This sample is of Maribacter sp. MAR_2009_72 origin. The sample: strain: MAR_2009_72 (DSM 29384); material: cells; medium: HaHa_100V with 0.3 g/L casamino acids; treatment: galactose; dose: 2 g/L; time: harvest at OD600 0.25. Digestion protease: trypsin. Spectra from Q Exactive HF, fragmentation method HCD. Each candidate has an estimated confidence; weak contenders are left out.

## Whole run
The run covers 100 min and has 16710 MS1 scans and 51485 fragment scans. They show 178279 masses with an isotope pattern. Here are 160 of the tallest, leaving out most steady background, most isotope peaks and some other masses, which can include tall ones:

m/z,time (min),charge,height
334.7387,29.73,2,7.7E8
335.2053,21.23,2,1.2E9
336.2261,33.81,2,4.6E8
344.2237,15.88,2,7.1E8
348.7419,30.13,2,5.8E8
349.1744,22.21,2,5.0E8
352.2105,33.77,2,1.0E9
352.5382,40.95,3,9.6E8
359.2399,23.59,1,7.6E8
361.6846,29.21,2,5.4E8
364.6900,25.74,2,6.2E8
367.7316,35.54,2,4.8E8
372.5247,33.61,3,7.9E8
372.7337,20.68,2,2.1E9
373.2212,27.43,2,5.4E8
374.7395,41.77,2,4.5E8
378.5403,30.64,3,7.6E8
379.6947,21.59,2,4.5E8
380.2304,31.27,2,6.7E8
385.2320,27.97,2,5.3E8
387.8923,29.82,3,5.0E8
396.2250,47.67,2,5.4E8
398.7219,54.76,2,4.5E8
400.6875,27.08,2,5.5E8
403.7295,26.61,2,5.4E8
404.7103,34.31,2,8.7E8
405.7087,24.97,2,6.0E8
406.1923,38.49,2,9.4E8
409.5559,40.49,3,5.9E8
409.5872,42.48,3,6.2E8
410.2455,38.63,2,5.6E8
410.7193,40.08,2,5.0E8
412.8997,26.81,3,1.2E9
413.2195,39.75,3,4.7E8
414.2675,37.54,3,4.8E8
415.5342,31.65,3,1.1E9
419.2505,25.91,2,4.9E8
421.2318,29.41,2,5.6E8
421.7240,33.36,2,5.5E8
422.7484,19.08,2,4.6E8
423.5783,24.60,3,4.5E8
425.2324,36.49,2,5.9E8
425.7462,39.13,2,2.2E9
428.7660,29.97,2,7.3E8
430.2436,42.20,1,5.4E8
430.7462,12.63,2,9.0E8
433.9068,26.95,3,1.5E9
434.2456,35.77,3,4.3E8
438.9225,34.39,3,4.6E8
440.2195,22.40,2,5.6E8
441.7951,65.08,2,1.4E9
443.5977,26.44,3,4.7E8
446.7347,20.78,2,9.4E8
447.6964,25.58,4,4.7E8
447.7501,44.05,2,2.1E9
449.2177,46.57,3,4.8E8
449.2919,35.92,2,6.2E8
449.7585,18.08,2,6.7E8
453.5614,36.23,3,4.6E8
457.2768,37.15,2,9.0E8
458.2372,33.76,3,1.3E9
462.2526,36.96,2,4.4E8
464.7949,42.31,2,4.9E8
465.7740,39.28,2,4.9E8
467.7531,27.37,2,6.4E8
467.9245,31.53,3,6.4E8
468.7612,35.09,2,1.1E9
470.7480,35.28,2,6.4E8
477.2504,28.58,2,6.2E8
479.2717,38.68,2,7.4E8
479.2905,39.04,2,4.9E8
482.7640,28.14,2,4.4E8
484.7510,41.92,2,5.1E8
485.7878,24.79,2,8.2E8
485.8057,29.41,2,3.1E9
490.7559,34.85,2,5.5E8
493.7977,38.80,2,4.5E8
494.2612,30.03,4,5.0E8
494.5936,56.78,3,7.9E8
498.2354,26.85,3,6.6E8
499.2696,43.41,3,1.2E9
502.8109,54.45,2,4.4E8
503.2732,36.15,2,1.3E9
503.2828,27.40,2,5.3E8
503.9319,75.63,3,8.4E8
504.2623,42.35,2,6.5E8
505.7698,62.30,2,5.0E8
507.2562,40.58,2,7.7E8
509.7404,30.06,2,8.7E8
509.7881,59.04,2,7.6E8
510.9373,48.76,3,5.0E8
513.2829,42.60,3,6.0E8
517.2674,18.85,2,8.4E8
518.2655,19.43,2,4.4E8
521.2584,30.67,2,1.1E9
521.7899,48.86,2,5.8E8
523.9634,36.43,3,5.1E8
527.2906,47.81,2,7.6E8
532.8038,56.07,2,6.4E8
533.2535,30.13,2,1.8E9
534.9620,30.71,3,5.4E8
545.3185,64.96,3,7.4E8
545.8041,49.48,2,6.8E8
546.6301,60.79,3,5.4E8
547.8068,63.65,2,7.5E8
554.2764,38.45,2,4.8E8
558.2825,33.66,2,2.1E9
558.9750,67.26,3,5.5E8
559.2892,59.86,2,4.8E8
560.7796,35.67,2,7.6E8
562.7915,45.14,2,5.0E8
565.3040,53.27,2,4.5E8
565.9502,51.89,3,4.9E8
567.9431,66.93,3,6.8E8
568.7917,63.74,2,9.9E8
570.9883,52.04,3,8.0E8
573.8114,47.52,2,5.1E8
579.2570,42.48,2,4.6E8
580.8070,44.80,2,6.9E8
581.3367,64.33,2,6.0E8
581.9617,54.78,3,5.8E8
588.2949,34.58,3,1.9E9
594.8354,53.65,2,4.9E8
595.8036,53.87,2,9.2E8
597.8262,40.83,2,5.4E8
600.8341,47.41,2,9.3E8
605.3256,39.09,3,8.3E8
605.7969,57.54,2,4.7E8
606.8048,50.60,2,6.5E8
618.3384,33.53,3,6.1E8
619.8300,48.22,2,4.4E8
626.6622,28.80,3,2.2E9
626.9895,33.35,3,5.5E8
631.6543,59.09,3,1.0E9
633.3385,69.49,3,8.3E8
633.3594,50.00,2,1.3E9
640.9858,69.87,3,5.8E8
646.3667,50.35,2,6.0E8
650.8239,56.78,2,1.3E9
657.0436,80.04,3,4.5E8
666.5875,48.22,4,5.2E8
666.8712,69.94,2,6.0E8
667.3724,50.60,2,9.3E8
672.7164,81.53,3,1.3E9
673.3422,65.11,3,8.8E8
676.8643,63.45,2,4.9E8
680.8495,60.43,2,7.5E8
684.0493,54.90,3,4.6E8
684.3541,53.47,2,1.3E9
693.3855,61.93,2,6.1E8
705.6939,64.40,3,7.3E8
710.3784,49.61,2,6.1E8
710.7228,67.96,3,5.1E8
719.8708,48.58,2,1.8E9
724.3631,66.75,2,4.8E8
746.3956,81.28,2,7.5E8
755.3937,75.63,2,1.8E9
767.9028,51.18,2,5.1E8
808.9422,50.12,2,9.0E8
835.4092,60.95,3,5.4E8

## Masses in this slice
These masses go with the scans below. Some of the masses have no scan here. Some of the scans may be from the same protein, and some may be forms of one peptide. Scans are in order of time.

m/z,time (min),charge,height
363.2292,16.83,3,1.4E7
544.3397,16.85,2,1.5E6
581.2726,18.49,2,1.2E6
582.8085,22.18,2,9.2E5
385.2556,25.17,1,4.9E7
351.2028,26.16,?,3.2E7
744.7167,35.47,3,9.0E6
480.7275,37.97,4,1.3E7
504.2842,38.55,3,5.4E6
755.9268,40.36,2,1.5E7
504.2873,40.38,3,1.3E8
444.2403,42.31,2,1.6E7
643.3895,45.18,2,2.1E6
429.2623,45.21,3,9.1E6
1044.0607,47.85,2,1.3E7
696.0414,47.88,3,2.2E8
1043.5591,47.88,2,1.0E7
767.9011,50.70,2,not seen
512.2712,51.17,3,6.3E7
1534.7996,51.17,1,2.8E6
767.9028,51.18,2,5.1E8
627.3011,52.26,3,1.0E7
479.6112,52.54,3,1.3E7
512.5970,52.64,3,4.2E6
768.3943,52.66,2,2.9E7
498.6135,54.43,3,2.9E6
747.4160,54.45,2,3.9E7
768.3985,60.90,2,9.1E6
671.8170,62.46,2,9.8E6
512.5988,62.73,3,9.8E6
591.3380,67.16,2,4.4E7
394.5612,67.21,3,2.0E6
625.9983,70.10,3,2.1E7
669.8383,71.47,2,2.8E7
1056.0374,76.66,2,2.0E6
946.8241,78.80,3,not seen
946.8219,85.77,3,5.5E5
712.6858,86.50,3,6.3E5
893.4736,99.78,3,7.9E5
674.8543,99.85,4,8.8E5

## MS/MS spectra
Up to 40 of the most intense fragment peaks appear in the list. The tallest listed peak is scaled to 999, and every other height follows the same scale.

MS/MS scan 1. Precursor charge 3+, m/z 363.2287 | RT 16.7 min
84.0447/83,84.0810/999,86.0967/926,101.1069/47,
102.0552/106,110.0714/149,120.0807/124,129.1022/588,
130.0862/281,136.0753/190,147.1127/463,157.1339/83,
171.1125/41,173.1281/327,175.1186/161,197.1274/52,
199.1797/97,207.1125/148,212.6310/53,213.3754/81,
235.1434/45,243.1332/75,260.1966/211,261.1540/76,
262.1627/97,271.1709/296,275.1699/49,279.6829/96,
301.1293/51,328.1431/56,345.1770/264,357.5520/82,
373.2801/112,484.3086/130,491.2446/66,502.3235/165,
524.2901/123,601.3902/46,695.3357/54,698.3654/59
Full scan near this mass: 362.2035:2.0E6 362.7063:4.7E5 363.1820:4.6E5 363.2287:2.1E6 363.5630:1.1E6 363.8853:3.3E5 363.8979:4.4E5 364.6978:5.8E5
Proposed sequence: KKTEVEILK, probability 99%
Marked peaks: immonium E-18 (84.0447), immonium K-17 (84.0810), immonium L/I (86.0967), a1 (101.1069), immonium E (102.0552), b2^2 (129.1022), y1-17 (130.0862), y1 (147.1127), b3-17^2 (171.1125), b4-18^2 (235.1434), internal EI (243.1332), y2 (260.1966), parent-17^3 (357.5520), y3 (373.2801), y4-18 (484.3086), y4 (502.3235), y5 (601.3902), b6-17 (698.3654)

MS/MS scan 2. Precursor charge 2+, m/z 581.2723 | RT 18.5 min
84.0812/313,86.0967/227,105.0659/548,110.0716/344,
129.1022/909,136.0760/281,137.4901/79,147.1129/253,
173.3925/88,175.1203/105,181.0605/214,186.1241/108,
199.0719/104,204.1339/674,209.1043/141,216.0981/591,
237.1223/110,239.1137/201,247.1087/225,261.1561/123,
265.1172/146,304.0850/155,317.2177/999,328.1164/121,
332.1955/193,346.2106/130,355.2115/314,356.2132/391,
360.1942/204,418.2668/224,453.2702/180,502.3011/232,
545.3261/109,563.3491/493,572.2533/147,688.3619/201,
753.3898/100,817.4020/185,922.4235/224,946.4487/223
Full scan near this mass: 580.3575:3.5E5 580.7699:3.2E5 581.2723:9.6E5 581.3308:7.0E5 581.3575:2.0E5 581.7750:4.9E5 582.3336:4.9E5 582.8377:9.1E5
Proposed sequence: SQEEADGLANK, probability 99%
Marked peaks: immonium K-17 (84.0812), immonium L/I (86.0967), y1-18 (129.1022), y1 (147.1129), b2-17 (199.0719), b2 (216.0981), y2 (261.1561), b3-17 (328.1164), y3 (332.1955), y5 (502.3011), y7 (688.3619), y8 (817.4020), y9 (946.4487)

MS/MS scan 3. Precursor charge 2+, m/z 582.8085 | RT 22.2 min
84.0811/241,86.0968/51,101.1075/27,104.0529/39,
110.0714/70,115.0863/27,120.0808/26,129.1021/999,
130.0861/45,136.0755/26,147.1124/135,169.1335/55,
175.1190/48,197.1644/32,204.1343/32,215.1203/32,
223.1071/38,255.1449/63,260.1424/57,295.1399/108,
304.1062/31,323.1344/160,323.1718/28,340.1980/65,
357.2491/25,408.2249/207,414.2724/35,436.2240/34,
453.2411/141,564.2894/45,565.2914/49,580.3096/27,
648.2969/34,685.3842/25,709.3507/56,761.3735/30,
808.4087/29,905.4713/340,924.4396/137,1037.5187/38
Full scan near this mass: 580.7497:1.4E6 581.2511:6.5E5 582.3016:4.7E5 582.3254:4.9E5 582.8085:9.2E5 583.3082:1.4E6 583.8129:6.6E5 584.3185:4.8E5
Proposed sequence: MKPVENYGVK, probability 90%
Marked peaks: immonium K-17 (84.0811), immonium K (101.1075), immonium M (104.0529), y1-18 (129.1021), y1-17 (130.0861), immonium Y (136.0755), y1 (147.1124), b2 (260.1424), y8^2 (453.2411), y5 (580.3096), y6 (709.3507), y8 (905.4713)

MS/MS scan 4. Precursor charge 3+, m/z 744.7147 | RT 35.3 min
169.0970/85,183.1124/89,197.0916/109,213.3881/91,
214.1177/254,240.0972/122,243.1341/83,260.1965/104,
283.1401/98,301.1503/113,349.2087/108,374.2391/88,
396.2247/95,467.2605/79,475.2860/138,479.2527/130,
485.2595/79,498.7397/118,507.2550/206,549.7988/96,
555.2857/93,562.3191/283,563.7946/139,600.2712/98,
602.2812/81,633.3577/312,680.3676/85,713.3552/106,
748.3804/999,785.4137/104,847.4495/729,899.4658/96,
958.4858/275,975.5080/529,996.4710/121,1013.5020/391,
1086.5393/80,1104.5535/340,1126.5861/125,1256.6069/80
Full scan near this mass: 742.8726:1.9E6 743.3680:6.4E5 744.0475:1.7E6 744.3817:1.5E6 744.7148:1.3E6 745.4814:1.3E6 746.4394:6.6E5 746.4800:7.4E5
Proposed sequence: VNSLKNEGGNLEQVDASTNIK with an M+2 precursor, probability 99%
Marked peaks: b2-17 (197.0916), b2 (214.1177), internal LE (243.1341), y2 (260.1965), b3-18 (283.1401), b3 (301.1503), y3 (374.2391), b4-18 (396.2247), y4 (475.2860), y9-18^2 (479.2527), b10-17^2 (498.7397), b10^2 (507.2550), b11-17^2 (555.2857), y5 (562.3191), b11^2 (563.7946), y6 (633.3577), y7 (748.3804), b7 (785.4137), y8 (847.4495), b9 (899.4658), y9-17 (958.4858), y9 (975.5080), b10-17 (996.4710), b10 (1013.5020), y10-18 (1086.5393), y10 (1104.5535), b11 (1126.5861)

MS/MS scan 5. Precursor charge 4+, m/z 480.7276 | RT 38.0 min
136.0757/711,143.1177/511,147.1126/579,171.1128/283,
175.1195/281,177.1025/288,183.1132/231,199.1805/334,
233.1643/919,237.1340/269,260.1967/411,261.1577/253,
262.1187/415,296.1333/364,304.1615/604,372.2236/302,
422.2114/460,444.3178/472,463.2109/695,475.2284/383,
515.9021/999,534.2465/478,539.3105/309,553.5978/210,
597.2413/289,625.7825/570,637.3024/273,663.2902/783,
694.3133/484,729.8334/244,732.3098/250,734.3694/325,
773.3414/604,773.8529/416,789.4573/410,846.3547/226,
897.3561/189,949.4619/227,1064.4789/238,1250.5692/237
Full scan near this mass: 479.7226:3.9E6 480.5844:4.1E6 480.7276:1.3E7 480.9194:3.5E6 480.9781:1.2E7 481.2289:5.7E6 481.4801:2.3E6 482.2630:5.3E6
Proposed sequence: GGFISAHWDGTKETEER, probability 99%
Marked peaks: y1 (175.1195), internal FI-28 (233.1643), internal FI (261.1577), b3 (262.1187), internal SAH (296.1333), y2 (304.1615), y11^3 (463.2109), y8^2 (475.2284), y13^3 (515.9021), y4 (534.2465), y14^3 (553.5978), y10^2 (625.7825), y5 (663.2902), y11^2 (694.3133), y12^2 (729.8334), y13^2 (773.3414), y8 (949.4619), y9 (1064.4789), y10 (1250.5692)

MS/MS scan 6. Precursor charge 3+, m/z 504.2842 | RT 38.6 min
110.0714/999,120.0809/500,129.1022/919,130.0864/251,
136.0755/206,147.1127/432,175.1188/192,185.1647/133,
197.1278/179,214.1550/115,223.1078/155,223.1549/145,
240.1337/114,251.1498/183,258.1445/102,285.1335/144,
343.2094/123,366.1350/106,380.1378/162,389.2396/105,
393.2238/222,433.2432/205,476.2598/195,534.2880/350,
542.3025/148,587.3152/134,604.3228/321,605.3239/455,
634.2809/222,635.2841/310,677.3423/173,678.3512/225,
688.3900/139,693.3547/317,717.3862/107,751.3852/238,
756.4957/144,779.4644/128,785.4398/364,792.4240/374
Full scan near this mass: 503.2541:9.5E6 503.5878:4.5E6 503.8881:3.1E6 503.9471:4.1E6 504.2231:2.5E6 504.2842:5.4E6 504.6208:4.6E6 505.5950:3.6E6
Proposed sequence: QLLEKNPEGILEK, probability 90%
Marked peaks: y1-18 (129.1022), y1-17 (130.0864), y1 (147.1127), a2 (214.1550), y2-18 (258.1445), y3 (389.2396), y7^2 (393.2238), y6 (688.3900), y7 (785.4398)

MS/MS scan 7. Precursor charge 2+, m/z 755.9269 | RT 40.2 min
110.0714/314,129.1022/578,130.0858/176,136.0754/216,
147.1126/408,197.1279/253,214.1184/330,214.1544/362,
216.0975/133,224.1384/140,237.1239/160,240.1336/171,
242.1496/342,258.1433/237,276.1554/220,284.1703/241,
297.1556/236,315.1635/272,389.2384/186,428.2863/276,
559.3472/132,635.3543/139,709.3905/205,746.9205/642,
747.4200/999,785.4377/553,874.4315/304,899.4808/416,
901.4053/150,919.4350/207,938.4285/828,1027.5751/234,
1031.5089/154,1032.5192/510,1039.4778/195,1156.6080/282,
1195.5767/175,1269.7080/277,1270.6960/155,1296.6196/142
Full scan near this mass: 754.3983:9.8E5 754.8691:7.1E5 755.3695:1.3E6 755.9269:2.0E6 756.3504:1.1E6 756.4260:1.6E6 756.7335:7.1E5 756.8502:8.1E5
Same neutral mass as scan 6, at another charge, but 2 min later. Shared peaks include that scan's y1, y3 and y7.
Proposed sequence: QLLEKNPEGILEK, probability 99%
Marked peaks: y1-18 (129.1022), y1-17 (130.0858), y1 (147.1126), a2 (214.1544), b2-18 (224.1384), b2 (242.1496), y2-18 (258.1433), y2 (276.1554), y3 (389.2384), y5 (559.3472), y11^2 (635.3543), b6-17 (709.3905), parent-18^2 (746.9205), parent-18^2 iso1 (747.4200), y7 (785.4377), y8 (899.4808), y9 (1027.5751), y10 (1156.6080), y11 (1269.7080)

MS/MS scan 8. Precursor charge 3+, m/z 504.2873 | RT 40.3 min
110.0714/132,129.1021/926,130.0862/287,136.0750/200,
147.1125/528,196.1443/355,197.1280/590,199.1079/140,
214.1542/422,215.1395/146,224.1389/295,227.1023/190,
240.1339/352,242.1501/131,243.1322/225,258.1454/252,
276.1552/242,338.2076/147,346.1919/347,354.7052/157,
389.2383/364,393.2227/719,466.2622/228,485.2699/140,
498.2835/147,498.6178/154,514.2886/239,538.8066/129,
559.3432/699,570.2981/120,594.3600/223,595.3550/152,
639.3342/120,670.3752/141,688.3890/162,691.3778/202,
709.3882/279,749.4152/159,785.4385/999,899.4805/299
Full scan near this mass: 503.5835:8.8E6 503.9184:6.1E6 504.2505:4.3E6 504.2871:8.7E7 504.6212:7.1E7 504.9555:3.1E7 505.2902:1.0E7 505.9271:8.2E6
The same neutral mass as scan 7, at another charge and at about the same time. The peaks in common include that scan's b2, y1, y2, y3, y5, y7 and y8.
Proposed sequence: QLLEKNPEGILEK, probability 99%
Marked peaks: y1-18 (129.1021), y1-17 (130.0862), y1 (147.1125), internal PE-28 (199.1079), a2 (214.1542), internal LE-28 (215.1395), b2-18 (224.1389), internal PE (227.1023), b2 (242.1501), internal LE (243.1322), y2-18 (258.1454), y2 (276.1552), b3-17 (338.2076), b6-18^2 (354.7052), y3 (389.2383), y7^2 (393.2227), b4-18 (466.2622), internal LEKN (485.2699), parent-18^3 (498.2835), parent-18^3 iso1 (498.6178), y9^2 (514.2886), y5 (559.3432), y10-17^2 (570.2981), b5-18 (594.3600), internal PEGILE (639.3342), y6-18 (670.3752), y6 (688.3890), b6-17 (709.3882), y7 (785.4385), y8 (899.4805)

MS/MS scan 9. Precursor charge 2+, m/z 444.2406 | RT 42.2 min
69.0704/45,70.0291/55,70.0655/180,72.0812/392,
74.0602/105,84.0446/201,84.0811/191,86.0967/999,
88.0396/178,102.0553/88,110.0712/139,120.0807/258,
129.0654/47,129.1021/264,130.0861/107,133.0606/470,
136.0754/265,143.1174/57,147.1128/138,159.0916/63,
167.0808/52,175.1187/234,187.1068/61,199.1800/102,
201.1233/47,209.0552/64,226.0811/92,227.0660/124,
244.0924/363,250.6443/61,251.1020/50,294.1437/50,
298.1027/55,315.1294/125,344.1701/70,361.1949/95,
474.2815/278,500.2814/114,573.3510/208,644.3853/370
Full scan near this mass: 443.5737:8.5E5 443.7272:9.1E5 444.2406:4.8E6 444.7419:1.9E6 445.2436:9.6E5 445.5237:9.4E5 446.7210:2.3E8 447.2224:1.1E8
Proposed sequence: DQAVIWR, probability 99%
Marked peaks: immonium V (72.0812), immonium Q-17 (84.0446), immonium L/I (86.0967), a1 (88.0396), immonium W (159.0916), y1 (175.1187), b2-18 (226.0811), b2-17 (227.0660), b2 (244.0924), b3-17 (298.1027), b3 (315.1294), y2-17 (344.1701), y2 (361.1949), y3 (474.2815), y4 (573.3510), y5 (644.3853)

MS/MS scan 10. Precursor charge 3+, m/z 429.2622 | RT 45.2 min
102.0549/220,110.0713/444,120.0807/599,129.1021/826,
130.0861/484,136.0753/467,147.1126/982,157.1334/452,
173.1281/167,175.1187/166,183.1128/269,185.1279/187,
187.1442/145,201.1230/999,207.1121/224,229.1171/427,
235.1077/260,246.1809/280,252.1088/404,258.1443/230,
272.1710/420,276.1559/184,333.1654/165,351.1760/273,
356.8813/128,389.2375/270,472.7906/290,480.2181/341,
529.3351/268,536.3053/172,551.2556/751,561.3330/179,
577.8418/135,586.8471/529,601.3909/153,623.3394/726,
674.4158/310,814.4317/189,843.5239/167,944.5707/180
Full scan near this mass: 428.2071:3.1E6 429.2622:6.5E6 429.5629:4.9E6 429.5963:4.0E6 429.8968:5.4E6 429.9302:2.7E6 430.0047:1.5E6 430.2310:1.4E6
Proposed sequence: LDLTNKELLVK, probability 99%
Marked peaks: immonium E (102.0549), y1-18 (129.1021), y1-17 (130.0861), y1 (147.1126), a2 (201.1230), b2 (229.1171), y2 (246.1809), y8^2 (472.7906), y9^2 (529.3351), b10-18^2 (561.3330), y10-18^2 (577.8418), y10^2 (586.8471), y5 (601.3909), b7 (814.4317), y7 (843.5239), y8 (944.5707)
Likely interfering peptide: HNVEAISFLEK [z=3] - b2 (252.1088), y2 (276.1559), b3 (351.1760), y3 (389.2375), b4 (480.2181), y4 (536.3053), b5 (551.2556), y5 (623.3394)

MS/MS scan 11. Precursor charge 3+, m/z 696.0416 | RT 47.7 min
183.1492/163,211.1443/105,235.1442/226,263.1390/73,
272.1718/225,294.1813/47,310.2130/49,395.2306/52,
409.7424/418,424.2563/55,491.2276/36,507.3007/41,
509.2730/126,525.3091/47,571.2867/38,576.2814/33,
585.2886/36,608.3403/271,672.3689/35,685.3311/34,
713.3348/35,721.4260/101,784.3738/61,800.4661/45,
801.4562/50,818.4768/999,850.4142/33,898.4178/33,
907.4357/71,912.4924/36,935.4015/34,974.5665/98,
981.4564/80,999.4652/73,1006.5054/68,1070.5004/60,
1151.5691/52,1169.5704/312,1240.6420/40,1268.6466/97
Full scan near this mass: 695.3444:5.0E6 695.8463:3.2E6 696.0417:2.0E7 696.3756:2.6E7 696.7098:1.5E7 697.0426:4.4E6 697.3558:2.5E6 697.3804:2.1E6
Proposed sequence: VYGQQHAGGTLGVPIVNTFK, probability 99%
Marked peaks: internal PI-28 (183.1492), internal PI (211.1443), a2 (235.1442), b2 (263.1390), y2 (294.1813), internal VPI (310.2130), y3 (395.2306), y7^2 (409.7424), internal PIVN (424.2563), b10-18^2 (491.2276), y4 (509.2730), b5 (576.2814), b12^2 (585.2886), y5 (608.3403), internal PIVNTF (672.3689), b6 (713.3348), y6 (721.4260), b7 (784.3738), y7-18 (800.4661), y7-17 (801.4562), y7 (818.4768), b9 (898.4178), y18^2 (912.4924), y9 (974.5665), b10-18 (981.4564), b10 (999.4652), b12-18 (1151.5691), b12 (1169.5704), a13 (1240.6420), b13 (1268.6466)

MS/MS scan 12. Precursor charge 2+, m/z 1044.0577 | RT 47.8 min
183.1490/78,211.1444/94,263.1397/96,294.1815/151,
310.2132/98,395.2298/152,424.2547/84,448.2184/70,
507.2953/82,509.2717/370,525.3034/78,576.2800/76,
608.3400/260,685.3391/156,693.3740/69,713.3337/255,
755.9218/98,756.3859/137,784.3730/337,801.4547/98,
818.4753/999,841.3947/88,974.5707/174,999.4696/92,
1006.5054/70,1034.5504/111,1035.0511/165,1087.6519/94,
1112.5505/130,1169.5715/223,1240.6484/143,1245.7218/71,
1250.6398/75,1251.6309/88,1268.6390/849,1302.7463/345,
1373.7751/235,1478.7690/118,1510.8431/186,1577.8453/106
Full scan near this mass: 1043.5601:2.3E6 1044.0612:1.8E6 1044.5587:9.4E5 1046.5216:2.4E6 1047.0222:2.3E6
Proposed sequence: VYGQQHAGGTLGVPIVNTFK with an M+1 precursor, probability 99%
Marked peaks: internal PI-28 (183.1490), internal PI (211.1444), b2 (263.1397), y2 (294.1815), internal VPI (310.2132), y3 (395.2298), internal PIVN (424.2547), b4 (448.2184), y4 (509.2717), internal PIVNT (525.3034), b5 (576.2800), y5 (608.3400), a6 (685.3391), b6 (713.3337), y15^2 (755.9218), b7 (784.3730), y7-17 (801.4547), y7 (818.4753), b8 (841.3947), y9 (974.5707), b10 (999.4696), parent-18^2 (1034.5504), parent-17^2 (1035.0511), y10 (1087.6519), b11 (1112.5505), b12 (1169.5715), a13 (1240.6484), y12 (1245.7218), b13-18 (1250.6398), b13 (1268.6390), y13 (1302.7463), y14 (1373.7751), b15 (1478.7690), y15 (1510.8431), b16 (1577.8453)

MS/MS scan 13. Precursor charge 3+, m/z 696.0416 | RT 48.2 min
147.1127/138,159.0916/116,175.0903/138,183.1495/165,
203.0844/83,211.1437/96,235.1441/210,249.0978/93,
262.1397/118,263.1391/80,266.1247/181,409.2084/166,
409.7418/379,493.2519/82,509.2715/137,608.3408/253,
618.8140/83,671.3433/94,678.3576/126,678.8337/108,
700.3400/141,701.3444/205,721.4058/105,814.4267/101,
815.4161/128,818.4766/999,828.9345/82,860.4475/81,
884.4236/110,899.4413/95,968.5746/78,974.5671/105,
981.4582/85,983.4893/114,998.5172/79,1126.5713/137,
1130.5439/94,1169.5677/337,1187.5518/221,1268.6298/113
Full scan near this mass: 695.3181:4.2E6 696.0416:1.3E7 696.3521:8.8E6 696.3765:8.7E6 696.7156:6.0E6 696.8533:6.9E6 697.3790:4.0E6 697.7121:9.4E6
Same precursor as scan 11. The peaks in common include scan 11's b2, b12, b13, y4, y5, y7, y7^2 and y9.
Proposed sequence: VYGQQHAGGTLGVPIVNTFK, probability 90%
Marked peaks: y1 (147.1127), internal PI-28 (183.1495), internal PI (211.1437), a2 (235.1441), b2 (263.1391), internal QH (266.1247), y7^2 (409.7418), y4 (509.2715), y5 (608.3408), y7 (818.4766), y9 (974.5671), b10-18 (981.4582), b12 (1169.5677), b13 (1268.6298)

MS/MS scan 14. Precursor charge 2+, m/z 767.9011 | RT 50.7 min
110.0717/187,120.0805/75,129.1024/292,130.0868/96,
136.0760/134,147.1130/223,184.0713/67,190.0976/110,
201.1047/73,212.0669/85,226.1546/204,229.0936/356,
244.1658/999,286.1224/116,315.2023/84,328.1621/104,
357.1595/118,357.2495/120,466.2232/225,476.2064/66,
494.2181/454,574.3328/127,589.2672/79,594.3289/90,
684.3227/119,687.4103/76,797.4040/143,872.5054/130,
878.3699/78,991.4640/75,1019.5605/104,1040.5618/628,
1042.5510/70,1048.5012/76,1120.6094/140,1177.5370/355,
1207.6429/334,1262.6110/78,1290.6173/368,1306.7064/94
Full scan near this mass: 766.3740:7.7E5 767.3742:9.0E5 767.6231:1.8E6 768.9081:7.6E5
Proposed sequence: NNVSTFNAIGGALTR, probability 99%
Marked peaks: immonium F (120.0805), b2-17 (212.0669), b2 (229.0936), b3 (328.1621), y6 (574.3328), y7 (687.4103), y9 (872.5054), y10 (1019.5605), y11 (1120.6094), y12 (1207.6429), y13 (1306.7064)

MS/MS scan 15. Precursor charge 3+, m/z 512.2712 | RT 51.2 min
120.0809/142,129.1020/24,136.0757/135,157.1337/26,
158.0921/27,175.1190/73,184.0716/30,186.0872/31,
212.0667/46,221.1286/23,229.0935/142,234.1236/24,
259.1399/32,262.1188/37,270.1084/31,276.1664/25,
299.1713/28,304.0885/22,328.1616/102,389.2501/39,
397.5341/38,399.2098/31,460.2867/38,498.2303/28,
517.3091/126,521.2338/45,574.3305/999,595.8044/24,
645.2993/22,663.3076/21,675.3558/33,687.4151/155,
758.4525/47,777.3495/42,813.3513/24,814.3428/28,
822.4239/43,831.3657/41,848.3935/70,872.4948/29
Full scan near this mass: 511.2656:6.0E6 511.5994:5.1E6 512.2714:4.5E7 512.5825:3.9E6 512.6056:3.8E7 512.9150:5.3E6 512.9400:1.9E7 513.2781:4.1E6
The same neutral mass as scan 14, at another charge and at about the same time. The peaks in common include scan 14's b2, b3, y6, y7 and y9.
Proposed sequence: NNVSTFNAIGGALTR, probability 99%
Marked peaks: immonium F (120.0809), y1-17 (158.0921), y1 (175.1190), internal NA (186.0872), b2-17 (212.0667), b2 (229.0935), internal FN-28 (234.1236), y2-17 (259.1399), internal FN (262.1188), y2 (276.1664), internal NAI (299.1713), b3 (328.1616), y3 (389.2501), y4 (460.2867), b5-18 (498.2303), y5 (517.3091), y6 (574.3305), b6-18 (645.2993), b6 (663.3076), y7 (687.4151), y8 (758.4525), b7 (777.3495), b8-17 (831.3657), b8 (848.3935), y9 (872.4948)

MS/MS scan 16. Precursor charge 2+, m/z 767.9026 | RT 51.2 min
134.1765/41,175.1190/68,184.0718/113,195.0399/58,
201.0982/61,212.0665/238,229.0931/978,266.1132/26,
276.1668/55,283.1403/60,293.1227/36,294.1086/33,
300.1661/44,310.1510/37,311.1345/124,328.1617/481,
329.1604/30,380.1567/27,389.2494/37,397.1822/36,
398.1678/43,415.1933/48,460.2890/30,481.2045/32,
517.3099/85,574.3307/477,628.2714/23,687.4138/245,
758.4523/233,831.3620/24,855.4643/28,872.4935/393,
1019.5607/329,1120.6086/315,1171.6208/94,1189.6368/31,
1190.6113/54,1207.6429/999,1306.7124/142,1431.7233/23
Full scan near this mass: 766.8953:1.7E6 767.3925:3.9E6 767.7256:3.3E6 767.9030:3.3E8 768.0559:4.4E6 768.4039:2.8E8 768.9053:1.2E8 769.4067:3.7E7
The same neutral mass as scan 15, at another charge and at about the same time. Recurring here: that scan's y2, y3, y4, y5, y6, y7, y8 and y9.
Proposed sequence: NNVSTFNAIGGALTR, probability 99%
Marked peaks: y1 (175.1190), a2 (201.0982), b2-17 (212.0665), b2 (229.0931), y2 (276.1668), a3 (300.1661), b3-18 (310.1510), b3-17 (311.1345), b3 (328.1617), y3 (389.2494), b4-18 (397.1822), b4-17 (398.1678), b4 (415.1933), y4 (460.2890), y5 (517.3099), y6 (574.3307), y7 (687.4138), y8 (758.4523), b8-17 (831.3620), y9-17 (855.4643), y9 (872.4935), y10 (1019.5607), y11 (1120.6086), y12-18 (1189.6368), y12-17 (1190.6113), y12 (1207.6429), y13 (1306.7124)

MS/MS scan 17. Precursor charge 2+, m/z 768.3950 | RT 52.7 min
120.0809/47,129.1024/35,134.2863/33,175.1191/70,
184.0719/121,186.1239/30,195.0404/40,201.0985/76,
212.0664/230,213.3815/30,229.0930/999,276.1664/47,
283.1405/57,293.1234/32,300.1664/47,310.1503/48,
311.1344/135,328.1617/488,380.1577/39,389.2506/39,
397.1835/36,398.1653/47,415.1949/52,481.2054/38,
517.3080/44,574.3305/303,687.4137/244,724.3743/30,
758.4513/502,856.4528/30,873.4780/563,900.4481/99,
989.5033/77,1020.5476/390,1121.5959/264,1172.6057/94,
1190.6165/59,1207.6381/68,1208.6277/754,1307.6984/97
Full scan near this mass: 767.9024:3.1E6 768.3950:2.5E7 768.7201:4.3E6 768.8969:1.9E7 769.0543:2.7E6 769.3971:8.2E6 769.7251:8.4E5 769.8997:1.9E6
Relative to scan 15, the neutral mass is about 0.98 Da heavier. Recurring here: that scan's b3, y1, y2, y3, y5, y6, y7 and y8. Moved by the same mass: scan 15's y9 to 873.4780.
Proposed sequence: NNVSTFN[Deamidated]AIGGALTR, probability 99%
Marked peaks: immonium F (120.0809), y1 (175.1191), a2 (201.0985), b2-17 (212.0664), b2 (229.0930), y2 (276.1664), a3 (300.1664), b3-18 (310.1503), b3-17 (311.1344), b3 (328.1617), y3 (389.2506), b4-18 (397.1835), b4-17 (398.1653), b4 (415.1949), y5 (517.3080), y6 (574.3305), y7 (687.4137), y8 (758.4513), y9-17 (856.4528), y9 (873.4780), y10 (1020.5476), y11 (1121.5959), y12-18 (1190.6165), y12 (1208.6277), y13 (1307.6984)

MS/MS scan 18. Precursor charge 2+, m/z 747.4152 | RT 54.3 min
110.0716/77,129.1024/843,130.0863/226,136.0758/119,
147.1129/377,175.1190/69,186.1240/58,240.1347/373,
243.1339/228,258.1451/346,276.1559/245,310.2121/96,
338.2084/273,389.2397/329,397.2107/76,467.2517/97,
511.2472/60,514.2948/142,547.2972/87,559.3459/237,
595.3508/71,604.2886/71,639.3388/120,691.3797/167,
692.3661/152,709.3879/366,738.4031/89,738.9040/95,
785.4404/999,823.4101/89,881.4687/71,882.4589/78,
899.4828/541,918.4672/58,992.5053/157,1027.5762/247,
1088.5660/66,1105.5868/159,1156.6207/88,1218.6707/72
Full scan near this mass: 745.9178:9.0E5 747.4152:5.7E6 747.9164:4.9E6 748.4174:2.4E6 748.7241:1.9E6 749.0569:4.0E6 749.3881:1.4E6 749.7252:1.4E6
Relative to scan 6, the neutral mass is about 17.01 Da lighter. Shared peaks include that scan's y1, y3 and y7.
Proposed sequence: [Gln->pyro-Glu]-QLLEKNPEGILEK, probability 99%
Marked peaks: y1-18 (129.1024), y1-17 (130.0863), y1 (147.1129), internal LE (243.1339), y2-18 (258.1451), y2 (276.1559), a3 (310.2121), b3 (338.2084), y3 (389.2397), internal PEGI (397.2107), b4 (467.2517), y9^2 (514.2948), y5 (559.3459), b5 (595.3508), internal PEGILE (639.3388), b6-18 (691.3797), b6-17 (692.3661), b6 (709.3879), parent-18^2 (738.4031), parent-17^2 (738.9040), y7 (785.4404), y8-18 (881.4687), y8-17 (882.4589), y8 (899.4828), b9 (992.5053), y9 (1027.5762), b10-17 (1088.5660), b10 (1105.5868), y10 (1156.6207), b11 (1218.6707)

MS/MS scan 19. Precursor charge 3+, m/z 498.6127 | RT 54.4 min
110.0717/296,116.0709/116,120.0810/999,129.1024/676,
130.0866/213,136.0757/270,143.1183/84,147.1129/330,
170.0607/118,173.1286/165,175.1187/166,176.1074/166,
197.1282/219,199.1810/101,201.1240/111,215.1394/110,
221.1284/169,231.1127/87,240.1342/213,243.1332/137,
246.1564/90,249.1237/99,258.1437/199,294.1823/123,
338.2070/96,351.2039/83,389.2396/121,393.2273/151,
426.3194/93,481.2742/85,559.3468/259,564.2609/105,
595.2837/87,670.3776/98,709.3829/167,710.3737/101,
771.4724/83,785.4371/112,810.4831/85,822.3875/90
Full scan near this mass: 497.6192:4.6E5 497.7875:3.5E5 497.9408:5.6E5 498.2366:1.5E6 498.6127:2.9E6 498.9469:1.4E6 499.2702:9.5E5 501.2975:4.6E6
Same neutral mass as scan 18, at another charge and at about the same time. Recurring here: scan 18's b3, b6, y1, y3, y5 and y7.
Proposed sequence: [Gln->pyro-Glu]-QLLEKNPEGILEK, probability 90%
Marked peaks: y1-18 (129.1024), y1-17 (130.0866), y1 (147.1129), a2 (197.1282), y2-18 (258.1437), b3 (338.2070), y3 (389.2396), y7^2 (393.2273), y5 (559.3468), y6-18 (670.3776), b6 (709.3829), y7 (785.4371)

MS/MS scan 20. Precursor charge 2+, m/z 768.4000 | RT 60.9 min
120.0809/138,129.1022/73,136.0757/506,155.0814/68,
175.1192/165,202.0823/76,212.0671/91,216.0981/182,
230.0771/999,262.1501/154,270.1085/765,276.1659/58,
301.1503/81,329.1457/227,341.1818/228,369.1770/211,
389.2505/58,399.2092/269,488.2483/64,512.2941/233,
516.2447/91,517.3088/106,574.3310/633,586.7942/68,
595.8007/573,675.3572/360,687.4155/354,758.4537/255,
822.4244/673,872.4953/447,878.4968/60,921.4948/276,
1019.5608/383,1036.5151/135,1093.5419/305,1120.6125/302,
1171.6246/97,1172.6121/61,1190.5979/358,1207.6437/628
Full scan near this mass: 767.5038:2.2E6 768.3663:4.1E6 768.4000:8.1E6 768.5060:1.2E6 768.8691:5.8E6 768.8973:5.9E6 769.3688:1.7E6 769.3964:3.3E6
Same precursor as scan 17, but 8 min later. A modification may sit on another residue here, which would move the fragments between the two sites. The peaks in common include that scan's y1, y2, y3, y5, y6, y7 and y8.
Proposed sequence: NN[Deamidated]VSTFNAIGGALTR, probability 55%; else N[Deamidated]NVSTFNAIGGALTR, probability 45%
Marked peaks, taking the likeliest candidate: immonium F (120.0809), y1 (175.1192), a2 (202.0823), b2-18 (212.0671), b2 (230.0771), y2 (276.1659), a3 (301.1503), b3 (329.1457), y3 (389.2505), y5 (517.3088), y6 (574.3310), y7 (687.4155), y8 (758.4537), y9 (872.4953), y10 (1019.5608), y11 (1120.6125), y12 (1207.6437)

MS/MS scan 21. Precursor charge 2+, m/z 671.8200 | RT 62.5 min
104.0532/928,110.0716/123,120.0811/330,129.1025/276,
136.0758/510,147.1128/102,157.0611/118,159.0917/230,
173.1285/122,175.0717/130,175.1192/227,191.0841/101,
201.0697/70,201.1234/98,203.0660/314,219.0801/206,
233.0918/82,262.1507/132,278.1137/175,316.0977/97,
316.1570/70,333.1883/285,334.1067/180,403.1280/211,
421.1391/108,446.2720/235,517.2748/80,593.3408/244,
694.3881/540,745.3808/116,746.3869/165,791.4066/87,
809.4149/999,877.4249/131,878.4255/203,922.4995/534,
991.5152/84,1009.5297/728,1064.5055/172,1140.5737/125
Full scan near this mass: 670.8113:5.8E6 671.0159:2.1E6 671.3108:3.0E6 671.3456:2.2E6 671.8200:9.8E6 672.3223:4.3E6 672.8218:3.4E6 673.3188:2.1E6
Proposed sequence: SDMSLDTFIASR, probability 99%
Marked peaks: immonium M (104.0532), immonium F (120.0811), internal SL-28 (173.1285), a2 (175.0717), y1 (175.1192), internal MS-28 (191.0841), internal MS-18 (201.0697), internal SL (201.1234), b2 (203.0660), internal MS (219.0801), y2 (262.1507), b3-18 (316.0977), y3 (333.1883), b3 (334.1067), b4-18 (403.1280), b4 (421.1391), y4 (446.2720), y5 (593.3408), y6 (694.3881), y7-18 (791.4066), y7 (809.4149), y8 (922.4995), y9-18 (991.5152), y9 (1009.5297), y10 (1140.5737)

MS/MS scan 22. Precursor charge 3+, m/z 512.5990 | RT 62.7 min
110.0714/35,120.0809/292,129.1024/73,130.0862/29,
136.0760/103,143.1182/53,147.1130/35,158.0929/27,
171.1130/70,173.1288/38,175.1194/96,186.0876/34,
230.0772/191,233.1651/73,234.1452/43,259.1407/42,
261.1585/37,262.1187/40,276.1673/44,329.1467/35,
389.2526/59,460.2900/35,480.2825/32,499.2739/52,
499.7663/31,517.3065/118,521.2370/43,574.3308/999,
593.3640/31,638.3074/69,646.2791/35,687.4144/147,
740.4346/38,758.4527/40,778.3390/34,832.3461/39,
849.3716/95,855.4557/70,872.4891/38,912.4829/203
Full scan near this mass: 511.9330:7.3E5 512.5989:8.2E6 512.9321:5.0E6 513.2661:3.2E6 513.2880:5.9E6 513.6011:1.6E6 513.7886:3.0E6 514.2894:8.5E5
Same neutral mass as scan 17, at another charge, but 10 min later. A modification may sit on another residue here, which would move the fragments between the two sites. Shared peaks include scan 17's y1, y2, y3, y5, y6, y7 and y8.
Proposed sequence: N[Deamidated]NVSTFNAIGGALTR, probability 50%; else NN[Deamidated]VSTFNAIGGALTR, probability 45%
Marked peaks, taking the likeliest candidate: immonium F (120.0809), internal IG-28 (143.1182), y1-17 (158.0929), internal IG (171.1130), y1 (175.1194), internal NA (186.0876), b2 (230.0772), y2-17 (259.1407), internal FN (262.1187), y2 (276.1673), b3 (329.1467), y3 (389.2526), y4 (460.2900), y5 (517.3065), y6 (574.3308), b6-18 (646.2791), y7 (687.4144), y8-18 (740.4346), y8 (758.4527), b7 (778.3390), b8-17 (832.3461), b8 (849.3716), y9 (872.4891)

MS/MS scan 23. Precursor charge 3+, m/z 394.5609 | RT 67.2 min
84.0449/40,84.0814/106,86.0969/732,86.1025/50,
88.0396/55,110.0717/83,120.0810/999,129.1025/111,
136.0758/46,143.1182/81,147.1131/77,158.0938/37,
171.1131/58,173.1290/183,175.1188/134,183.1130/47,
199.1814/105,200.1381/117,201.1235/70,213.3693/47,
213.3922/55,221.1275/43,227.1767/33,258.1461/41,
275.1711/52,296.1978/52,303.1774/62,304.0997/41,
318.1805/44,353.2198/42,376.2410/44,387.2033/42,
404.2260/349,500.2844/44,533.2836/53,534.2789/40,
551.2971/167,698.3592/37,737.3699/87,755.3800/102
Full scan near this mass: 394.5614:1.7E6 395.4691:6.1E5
Proposed sequence: LLSIGFFTQR, probability 99%
Marked peaks: immonium Q-17 (84.0449), immonium L/I (86.0969), immonium F (120.0810), internal IG-28 (143.1182), y1-17 (158.0938), internal IG (171.1131), internal LS-28 (173.1290), y1 (175.1188), internal LS-18 (183.1130), a2 (199.1814), internal LS (201.1235), b2 (227.1767), internal SIG (258.1461), b3-18 (296.1978), y2 (303.1774), internal IGF (318.1805), y3-17 (387.2033), y3 (404.2260), y4-18 (533.2836), y4 (551.2971), y5 (698.3592), y6-18 (737.3699), y6 (755.3800)

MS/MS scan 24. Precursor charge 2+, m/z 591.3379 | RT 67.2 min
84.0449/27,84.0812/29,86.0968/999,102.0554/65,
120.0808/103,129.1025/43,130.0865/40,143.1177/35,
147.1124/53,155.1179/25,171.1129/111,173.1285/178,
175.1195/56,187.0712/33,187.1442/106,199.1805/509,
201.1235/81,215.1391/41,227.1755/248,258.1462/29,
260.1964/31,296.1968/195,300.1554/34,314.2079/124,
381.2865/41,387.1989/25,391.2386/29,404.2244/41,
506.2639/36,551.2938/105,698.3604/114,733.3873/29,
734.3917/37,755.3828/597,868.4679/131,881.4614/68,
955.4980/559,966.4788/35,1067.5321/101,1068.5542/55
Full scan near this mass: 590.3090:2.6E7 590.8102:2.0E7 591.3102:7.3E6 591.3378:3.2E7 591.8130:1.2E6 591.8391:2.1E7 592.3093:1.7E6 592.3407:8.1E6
Same neutral mass as scan 23, in a different charge state and at about the same time. The peaks in common include scan 23's b2, y1, y3, y4, y5 and y6.
Proposed sequence: LLSIGFFTQR, probability 99%
Marked peaks: immonium Q-17 (84.0449), immonium L/I (86.0968), immonium F (120.0808), internal IG-28 (143.1177), internal IG (171.1129), internal LS-28 (173.1285), y1 (175.1195), a2 (199.1805), internal LS (201.1235), b2 (227.1755), internal SIG (258.1462), b3-18 (296.1968), b3 (314.2079), y3-17 (387.1989), y3 (404.2244), y4 (551.2938), y5 (698.3604), y6 (755.3828), y7 (868.4679), y8 (955.4980)

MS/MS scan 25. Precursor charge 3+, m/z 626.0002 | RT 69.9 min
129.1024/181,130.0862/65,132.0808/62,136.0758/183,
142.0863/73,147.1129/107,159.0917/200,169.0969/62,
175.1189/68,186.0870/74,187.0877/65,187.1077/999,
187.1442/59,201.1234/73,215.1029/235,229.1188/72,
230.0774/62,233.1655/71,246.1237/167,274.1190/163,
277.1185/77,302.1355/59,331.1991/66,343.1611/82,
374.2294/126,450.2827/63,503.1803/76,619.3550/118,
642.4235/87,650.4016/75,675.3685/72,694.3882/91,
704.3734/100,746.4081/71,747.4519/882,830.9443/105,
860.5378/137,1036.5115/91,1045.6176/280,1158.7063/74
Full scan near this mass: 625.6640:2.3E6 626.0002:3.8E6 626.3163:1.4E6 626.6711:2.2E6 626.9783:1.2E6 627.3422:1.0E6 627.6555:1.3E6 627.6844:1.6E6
Proposed sequence: DVSWNDLGQIPTVFRK with an M+1 precursor, probability 99%
Marked peaks: y1-18 (129.1024), y1-17 (130.0862), y1 (147.1129), immonium W (159.0917), internal GQ (186.0870), a2 (187.1077), internal TV (201.1234), b2 (215.1029), internal DL (229.1188), internal ND (230.0774), internal SW-28 (246.1237), internal SW (274.1190), b3 (302.1355), internal NDL (343.1611), y6^2 (374.2294), y3 (450.2827), y5 (650.4016), y12^2 (694.3882), y6 (747.4519), y14^2 (830.9443), y7 (860.5378), y9 (1045.6176), y10 (1158.7063)

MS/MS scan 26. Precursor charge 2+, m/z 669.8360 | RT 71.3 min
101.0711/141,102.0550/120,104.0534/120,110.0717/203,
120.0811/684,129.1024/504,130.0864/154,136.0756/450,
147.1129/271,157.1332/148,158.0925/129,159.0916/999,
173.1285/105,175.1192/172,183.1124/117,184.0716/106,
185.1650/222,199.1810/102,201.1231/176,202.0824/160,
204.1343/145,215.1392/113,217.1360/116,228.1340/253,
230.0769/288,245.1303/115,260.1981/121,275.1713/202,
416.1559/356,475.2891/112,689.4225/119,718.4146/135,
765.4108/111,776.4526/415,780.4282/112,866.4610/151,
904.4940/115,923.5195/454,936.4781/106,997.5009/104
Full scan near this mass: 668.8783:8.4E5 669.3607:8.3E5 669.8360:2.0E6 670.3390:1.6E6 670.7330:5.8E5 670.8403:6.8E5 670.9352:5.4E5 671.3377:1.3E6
Proposed sequence: NDWFSTLSLAGK, probability 99%
Marked peaks: immonium F (120.0811), y1-18 (129.1024), y1-17 (130.0864), y1 (147.1129), immonium W (159.0916), internal LS-28 (173.1285), internal LS-18 (183.1124), internal LS (201.1231), a2 (202.0824), y2 (204.1343), internal TL (215.1392), b2 (230.0769), y3 (275.1713), b3 (416.1559), y5 (475.2891), y7 (689.4225), y8 (776.4526), y9 (923.5195)

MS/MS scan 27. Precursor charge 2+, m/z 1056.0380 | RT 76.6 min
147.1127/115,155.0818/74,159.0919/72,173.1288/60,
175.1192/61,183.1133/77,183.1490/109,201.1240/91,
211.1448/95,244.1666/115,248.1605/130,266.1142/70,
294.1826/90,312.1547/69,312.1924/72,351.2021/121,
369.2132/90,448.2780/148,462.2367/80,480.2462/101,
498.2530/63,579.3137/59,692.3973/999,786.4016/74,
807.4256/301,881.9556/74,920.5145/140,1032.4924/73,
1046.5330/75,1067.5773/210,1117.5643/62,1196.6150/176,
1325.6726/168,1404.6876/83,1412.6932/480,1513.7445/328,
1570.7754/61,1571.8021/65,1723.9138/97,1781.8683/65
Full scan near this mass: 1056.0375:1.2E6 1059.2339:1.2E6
Proposed sequence: unknown

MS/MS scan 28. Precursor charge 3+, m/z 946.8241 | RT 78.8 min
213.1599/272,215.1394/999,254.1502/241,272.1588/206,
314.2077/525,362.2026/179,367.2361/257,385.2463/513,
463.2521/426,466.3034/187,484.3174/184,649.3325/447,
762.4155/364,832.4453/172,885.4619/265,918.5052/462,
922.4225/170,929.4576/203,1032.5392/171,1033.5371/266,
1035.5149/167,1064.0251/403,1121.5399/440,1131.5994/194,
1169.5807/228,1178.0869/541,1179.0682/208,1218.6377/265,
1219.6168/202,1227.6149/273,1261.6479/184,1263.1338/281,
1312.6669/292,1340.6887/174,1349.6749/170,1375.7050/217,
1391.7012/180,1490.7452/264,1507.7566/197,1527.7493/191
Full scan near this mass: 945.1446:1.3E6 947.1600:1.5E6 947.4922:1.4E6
Proposed sequence: TIVAVLDSGIDLNHEDLDGVLWTNTK, probability 99%
Marked peaks: internal IV (213.1599), b2 (215.1394), b3 (314.2077), y3 (362.2026), b4-18 (367.2361), b4 (385.2463), y4 (463.2521), b5-18 (466.3034), b5 (484.3174), y5 (649.3325), y6 (762.4155), y8 (918.5052), y9 (1033.5371), y19^2 (1064.0251), y20^2 (1121.5399), y21^2 (1178.0869), y22^2 (1227.6149), y11 (1261.6479), y23^2 (1263.1338), y24^2 (1312.6669), y13 (1527.7493)

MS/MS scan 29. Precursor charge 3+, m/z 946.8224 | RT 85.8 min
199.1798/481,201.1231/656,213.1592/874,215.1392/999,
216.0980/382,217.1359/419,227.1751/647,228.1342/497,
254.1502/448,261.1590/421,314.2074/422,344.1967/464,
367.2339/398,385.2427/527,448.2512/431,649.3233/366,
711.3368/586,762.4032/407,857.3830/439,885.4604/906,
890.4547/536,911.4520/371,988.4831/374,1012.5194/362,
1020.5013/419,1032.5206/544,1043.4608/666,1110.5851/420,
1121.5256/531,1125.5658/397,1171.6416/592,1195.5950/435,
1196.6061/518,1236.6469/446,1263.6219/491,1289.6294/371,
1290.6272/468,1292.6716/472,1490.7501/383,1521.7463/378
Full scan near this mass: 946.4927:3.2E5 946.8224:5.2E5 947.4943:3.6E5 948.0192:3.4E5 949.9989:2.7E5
Same precursor as scan 28, but 7 min later. Shared peaks include that scan's b2, b3, b4, y5, y6 and y20^2.
Proposed sequence: TIVAVLDSGIDLNHEDLDGVLWTNTK, probability 90%
Marked peaks: b2 (215.1392), b3 (314.2074), y3-18 (344.1967), b4-18 (367.2339), b4 (385.2427), y5 (649.3233), y6 (762.4032), y18^2 (1020.5013), y20^2 (1121.5256)

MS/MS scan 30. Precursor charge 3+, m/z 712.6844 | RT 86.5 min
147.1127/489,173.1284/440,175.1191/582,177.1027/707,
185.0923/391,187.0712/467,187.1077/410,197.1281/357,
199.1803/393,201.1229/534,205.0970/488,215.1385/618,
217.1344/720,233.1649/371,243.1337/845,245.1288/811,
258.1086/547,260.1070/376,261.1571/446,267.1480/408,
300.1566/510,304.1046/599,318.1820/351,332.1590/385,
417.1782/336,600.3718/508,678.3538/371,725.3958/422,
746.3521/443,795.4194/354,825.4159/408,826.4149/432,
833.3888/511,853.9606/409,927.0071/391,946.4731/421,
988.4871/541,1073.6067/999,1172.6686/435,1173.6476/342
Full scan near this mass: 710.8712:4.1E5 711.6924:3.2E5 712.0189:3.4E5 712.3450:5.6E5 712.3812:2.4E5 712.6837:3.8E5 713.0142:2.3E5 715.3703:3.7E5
Proposed sequence: no peptide assigned

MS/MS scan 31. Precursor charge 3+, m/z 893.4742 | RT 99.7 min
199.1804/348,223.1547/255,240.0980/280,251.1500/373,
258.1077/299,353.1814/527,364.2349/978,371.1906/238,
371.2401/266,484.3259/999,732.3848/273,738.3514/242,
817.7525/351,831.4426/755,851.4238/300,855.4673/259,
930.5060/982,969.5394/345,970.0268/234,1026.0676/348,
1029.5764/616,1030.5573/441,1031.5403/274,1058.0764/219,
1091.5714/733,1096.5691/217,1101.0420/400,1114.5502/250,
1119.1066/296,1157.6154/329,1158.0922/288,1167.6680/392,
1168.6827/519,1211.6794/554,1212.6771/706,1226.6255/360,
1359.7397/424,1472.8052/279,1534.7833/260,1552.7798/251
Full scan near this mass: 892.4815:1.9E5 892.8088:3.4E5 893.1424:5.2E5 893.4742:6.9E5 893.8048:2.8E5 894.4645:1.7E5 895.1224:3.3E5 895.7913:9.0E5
Proposed sequence: IIHIDFYQLFDDKVVTMDIPVR with an M+1 precursor, probability 90%
Marked peaks: a2 (199.1804), b3 (364.2349), y3 (371.2401), y4 (484.3259), y20^3 (817.7525), y7 (831.4426), y8 (930.5060), y9 (1029.5764), b17-17^2 (1031.5403), y18^2 (1101.0420), y19^2 (1157.6154), y13 (1534.7833)

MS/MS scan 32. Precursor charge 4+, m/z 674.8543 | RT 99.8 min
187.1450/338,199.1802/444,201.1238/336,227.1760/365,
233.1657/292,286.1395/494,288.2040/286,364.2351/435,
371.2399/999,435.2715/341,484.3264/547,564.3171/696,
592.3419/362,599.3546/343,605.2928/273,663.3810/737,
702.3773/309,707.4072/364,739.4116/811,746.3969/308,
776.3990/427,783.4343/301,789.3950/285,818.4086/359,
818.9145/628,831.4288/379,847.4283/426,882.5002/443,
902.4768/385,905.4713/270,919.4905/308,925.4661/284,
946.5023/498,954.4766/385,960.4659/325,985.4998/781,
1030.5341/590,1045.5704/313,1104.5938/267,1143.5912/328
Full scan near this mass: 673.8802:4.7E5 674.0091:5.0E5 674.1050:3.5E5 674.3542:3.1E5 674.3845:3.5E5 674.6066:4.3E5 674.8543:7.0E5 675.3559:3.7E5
Proposed sequence: IIHIDFYQLFDDKVVTM[Oxidation]DIPVR with an M+3 precursor, probability 98%
Marked peaks: a2 (199.1802), internal VT (201.1238), b2 (227.1760), b3 (364.2351), y3 (371.2399), y4 (484.3264), b5 (592.3419), y5 (599.3546), b6 (739.4116), y6 (746.3969), y7-64 (783.4343), y7 (847.4283), y8-64 (882.5002), b7 (902.4768), y8 (946.5023), b8 (1030.5341), y9 (1045.5704)

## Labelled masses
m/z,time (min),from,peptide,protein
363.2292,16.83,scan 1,KKTEVEILK,Iron-sulfur cluster carrier protein (A0A1H4K5M9)
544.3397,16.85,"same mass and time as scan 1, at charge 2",KKTEVEILK,Iron-sulfur cluster carrier protein (A0A1H4K5M9)
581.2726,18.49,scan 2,SQEEADGLANK,-
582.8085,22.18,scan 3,MKPVENYGVK,Iron-sulfur cluster carrier protein (A0A1H4K5M9)
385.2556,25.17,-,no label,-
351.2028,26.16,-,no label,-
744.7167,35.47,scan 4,VNSLKNEGGNLEQVDASTNIK with an M+2 precursor,-
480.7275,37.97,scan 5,GGFISAHWDGTKETEER,-
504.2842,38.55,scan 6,QLLEKNPEGILEK,-
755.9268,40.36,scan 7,QLLEKNPEGILEK,-
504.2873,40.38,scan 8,QLLEKNPEGILEK,-
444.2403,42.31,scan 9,DQAVIWR,Iron-sulfur cluster carrier protein (A0A1H4K5M9)
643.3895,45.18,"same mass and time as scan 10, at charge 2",LDLTNKELLVK,-
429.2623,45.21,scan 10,LDLTNKELLVK,-
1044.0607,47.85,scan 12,VYGQQHAGGTLGVPIVNTFK with an M+1 precursor,-
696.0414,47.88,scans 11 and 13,VYGQQHAGGTLGVPIVNTFK,-
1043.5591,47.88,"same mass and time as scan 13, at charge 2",VYGQQHAGGTLGVPIVNTFK,-
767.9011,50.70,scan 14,NNVSTFNAIGGALTR,-
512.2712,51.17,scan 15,NNVSTFNAIGGALTR,-
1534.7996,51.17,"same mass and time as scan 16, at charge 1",NNVSTFNAIGGALTR,-
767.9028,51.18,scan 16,NNVSTFNAIGGALTR,-
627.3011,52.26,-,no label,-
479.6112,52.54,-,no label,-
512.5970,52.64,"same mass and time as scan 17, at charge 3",NNVSTFN[Deamidated]AIGGALTR,-
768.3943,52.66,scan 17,NNVSTFN[Deamidated]AIGGALTR,-
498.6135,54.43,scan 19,[Gln->pyro-Glu]-QLLEKNPEGILEK,-
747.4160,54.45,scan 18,[Gln->pyro-Glu]-QLLEKNPEGILEK,-
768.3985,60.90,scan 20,NN[Deamidated]VSTFNAIGGALTR (site uncertain),-
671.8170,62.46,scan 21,SDMSLDTFIASR,-
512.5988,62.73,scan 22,N[Deamidated]NVSTFNAIGGALTR (site uncertain),-
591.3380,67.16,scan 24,LLSIGFFTQR,Iron-sulfur cluster carrier protein (A0A1H4K5M9)
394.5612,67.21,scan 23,LLSIGFFTQR,Iron-sulfur cluster carrier protein (A0A1H4K5M9)
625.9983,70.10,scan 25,DVSWNDLGQIPTVFRK with an M+1 precursor,-
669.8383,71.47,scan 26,NDWFSTLSLAGK,-
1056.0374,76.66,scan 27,no label,-
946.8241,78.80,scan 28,TIVAVLDSGIDLNHEDLDGVLWTNTK,-
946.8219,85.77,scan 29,TIVAVLDSGIDLNHEDLDGVLWTNTK,-
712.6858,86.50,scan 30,no label,-
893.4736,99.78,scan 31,IIHIDFYQLFDDKVVTMDIPVR with an M+1 precursor,-
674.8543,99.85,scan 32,IIHIDFYQLFDDKVVTM[Oxidation]DIPVR with an M+3 precursor,-

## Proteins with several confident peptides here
- Scans 1, 3, 9, 23 and 24: 4 peptides of Iron-sulfur cluster carrier protein (SAMN05192540_0747, A0A1H4K5M9, Maribacter dokdonensis). These scans cover residues 55-63 and 168-194 of its 380 residues.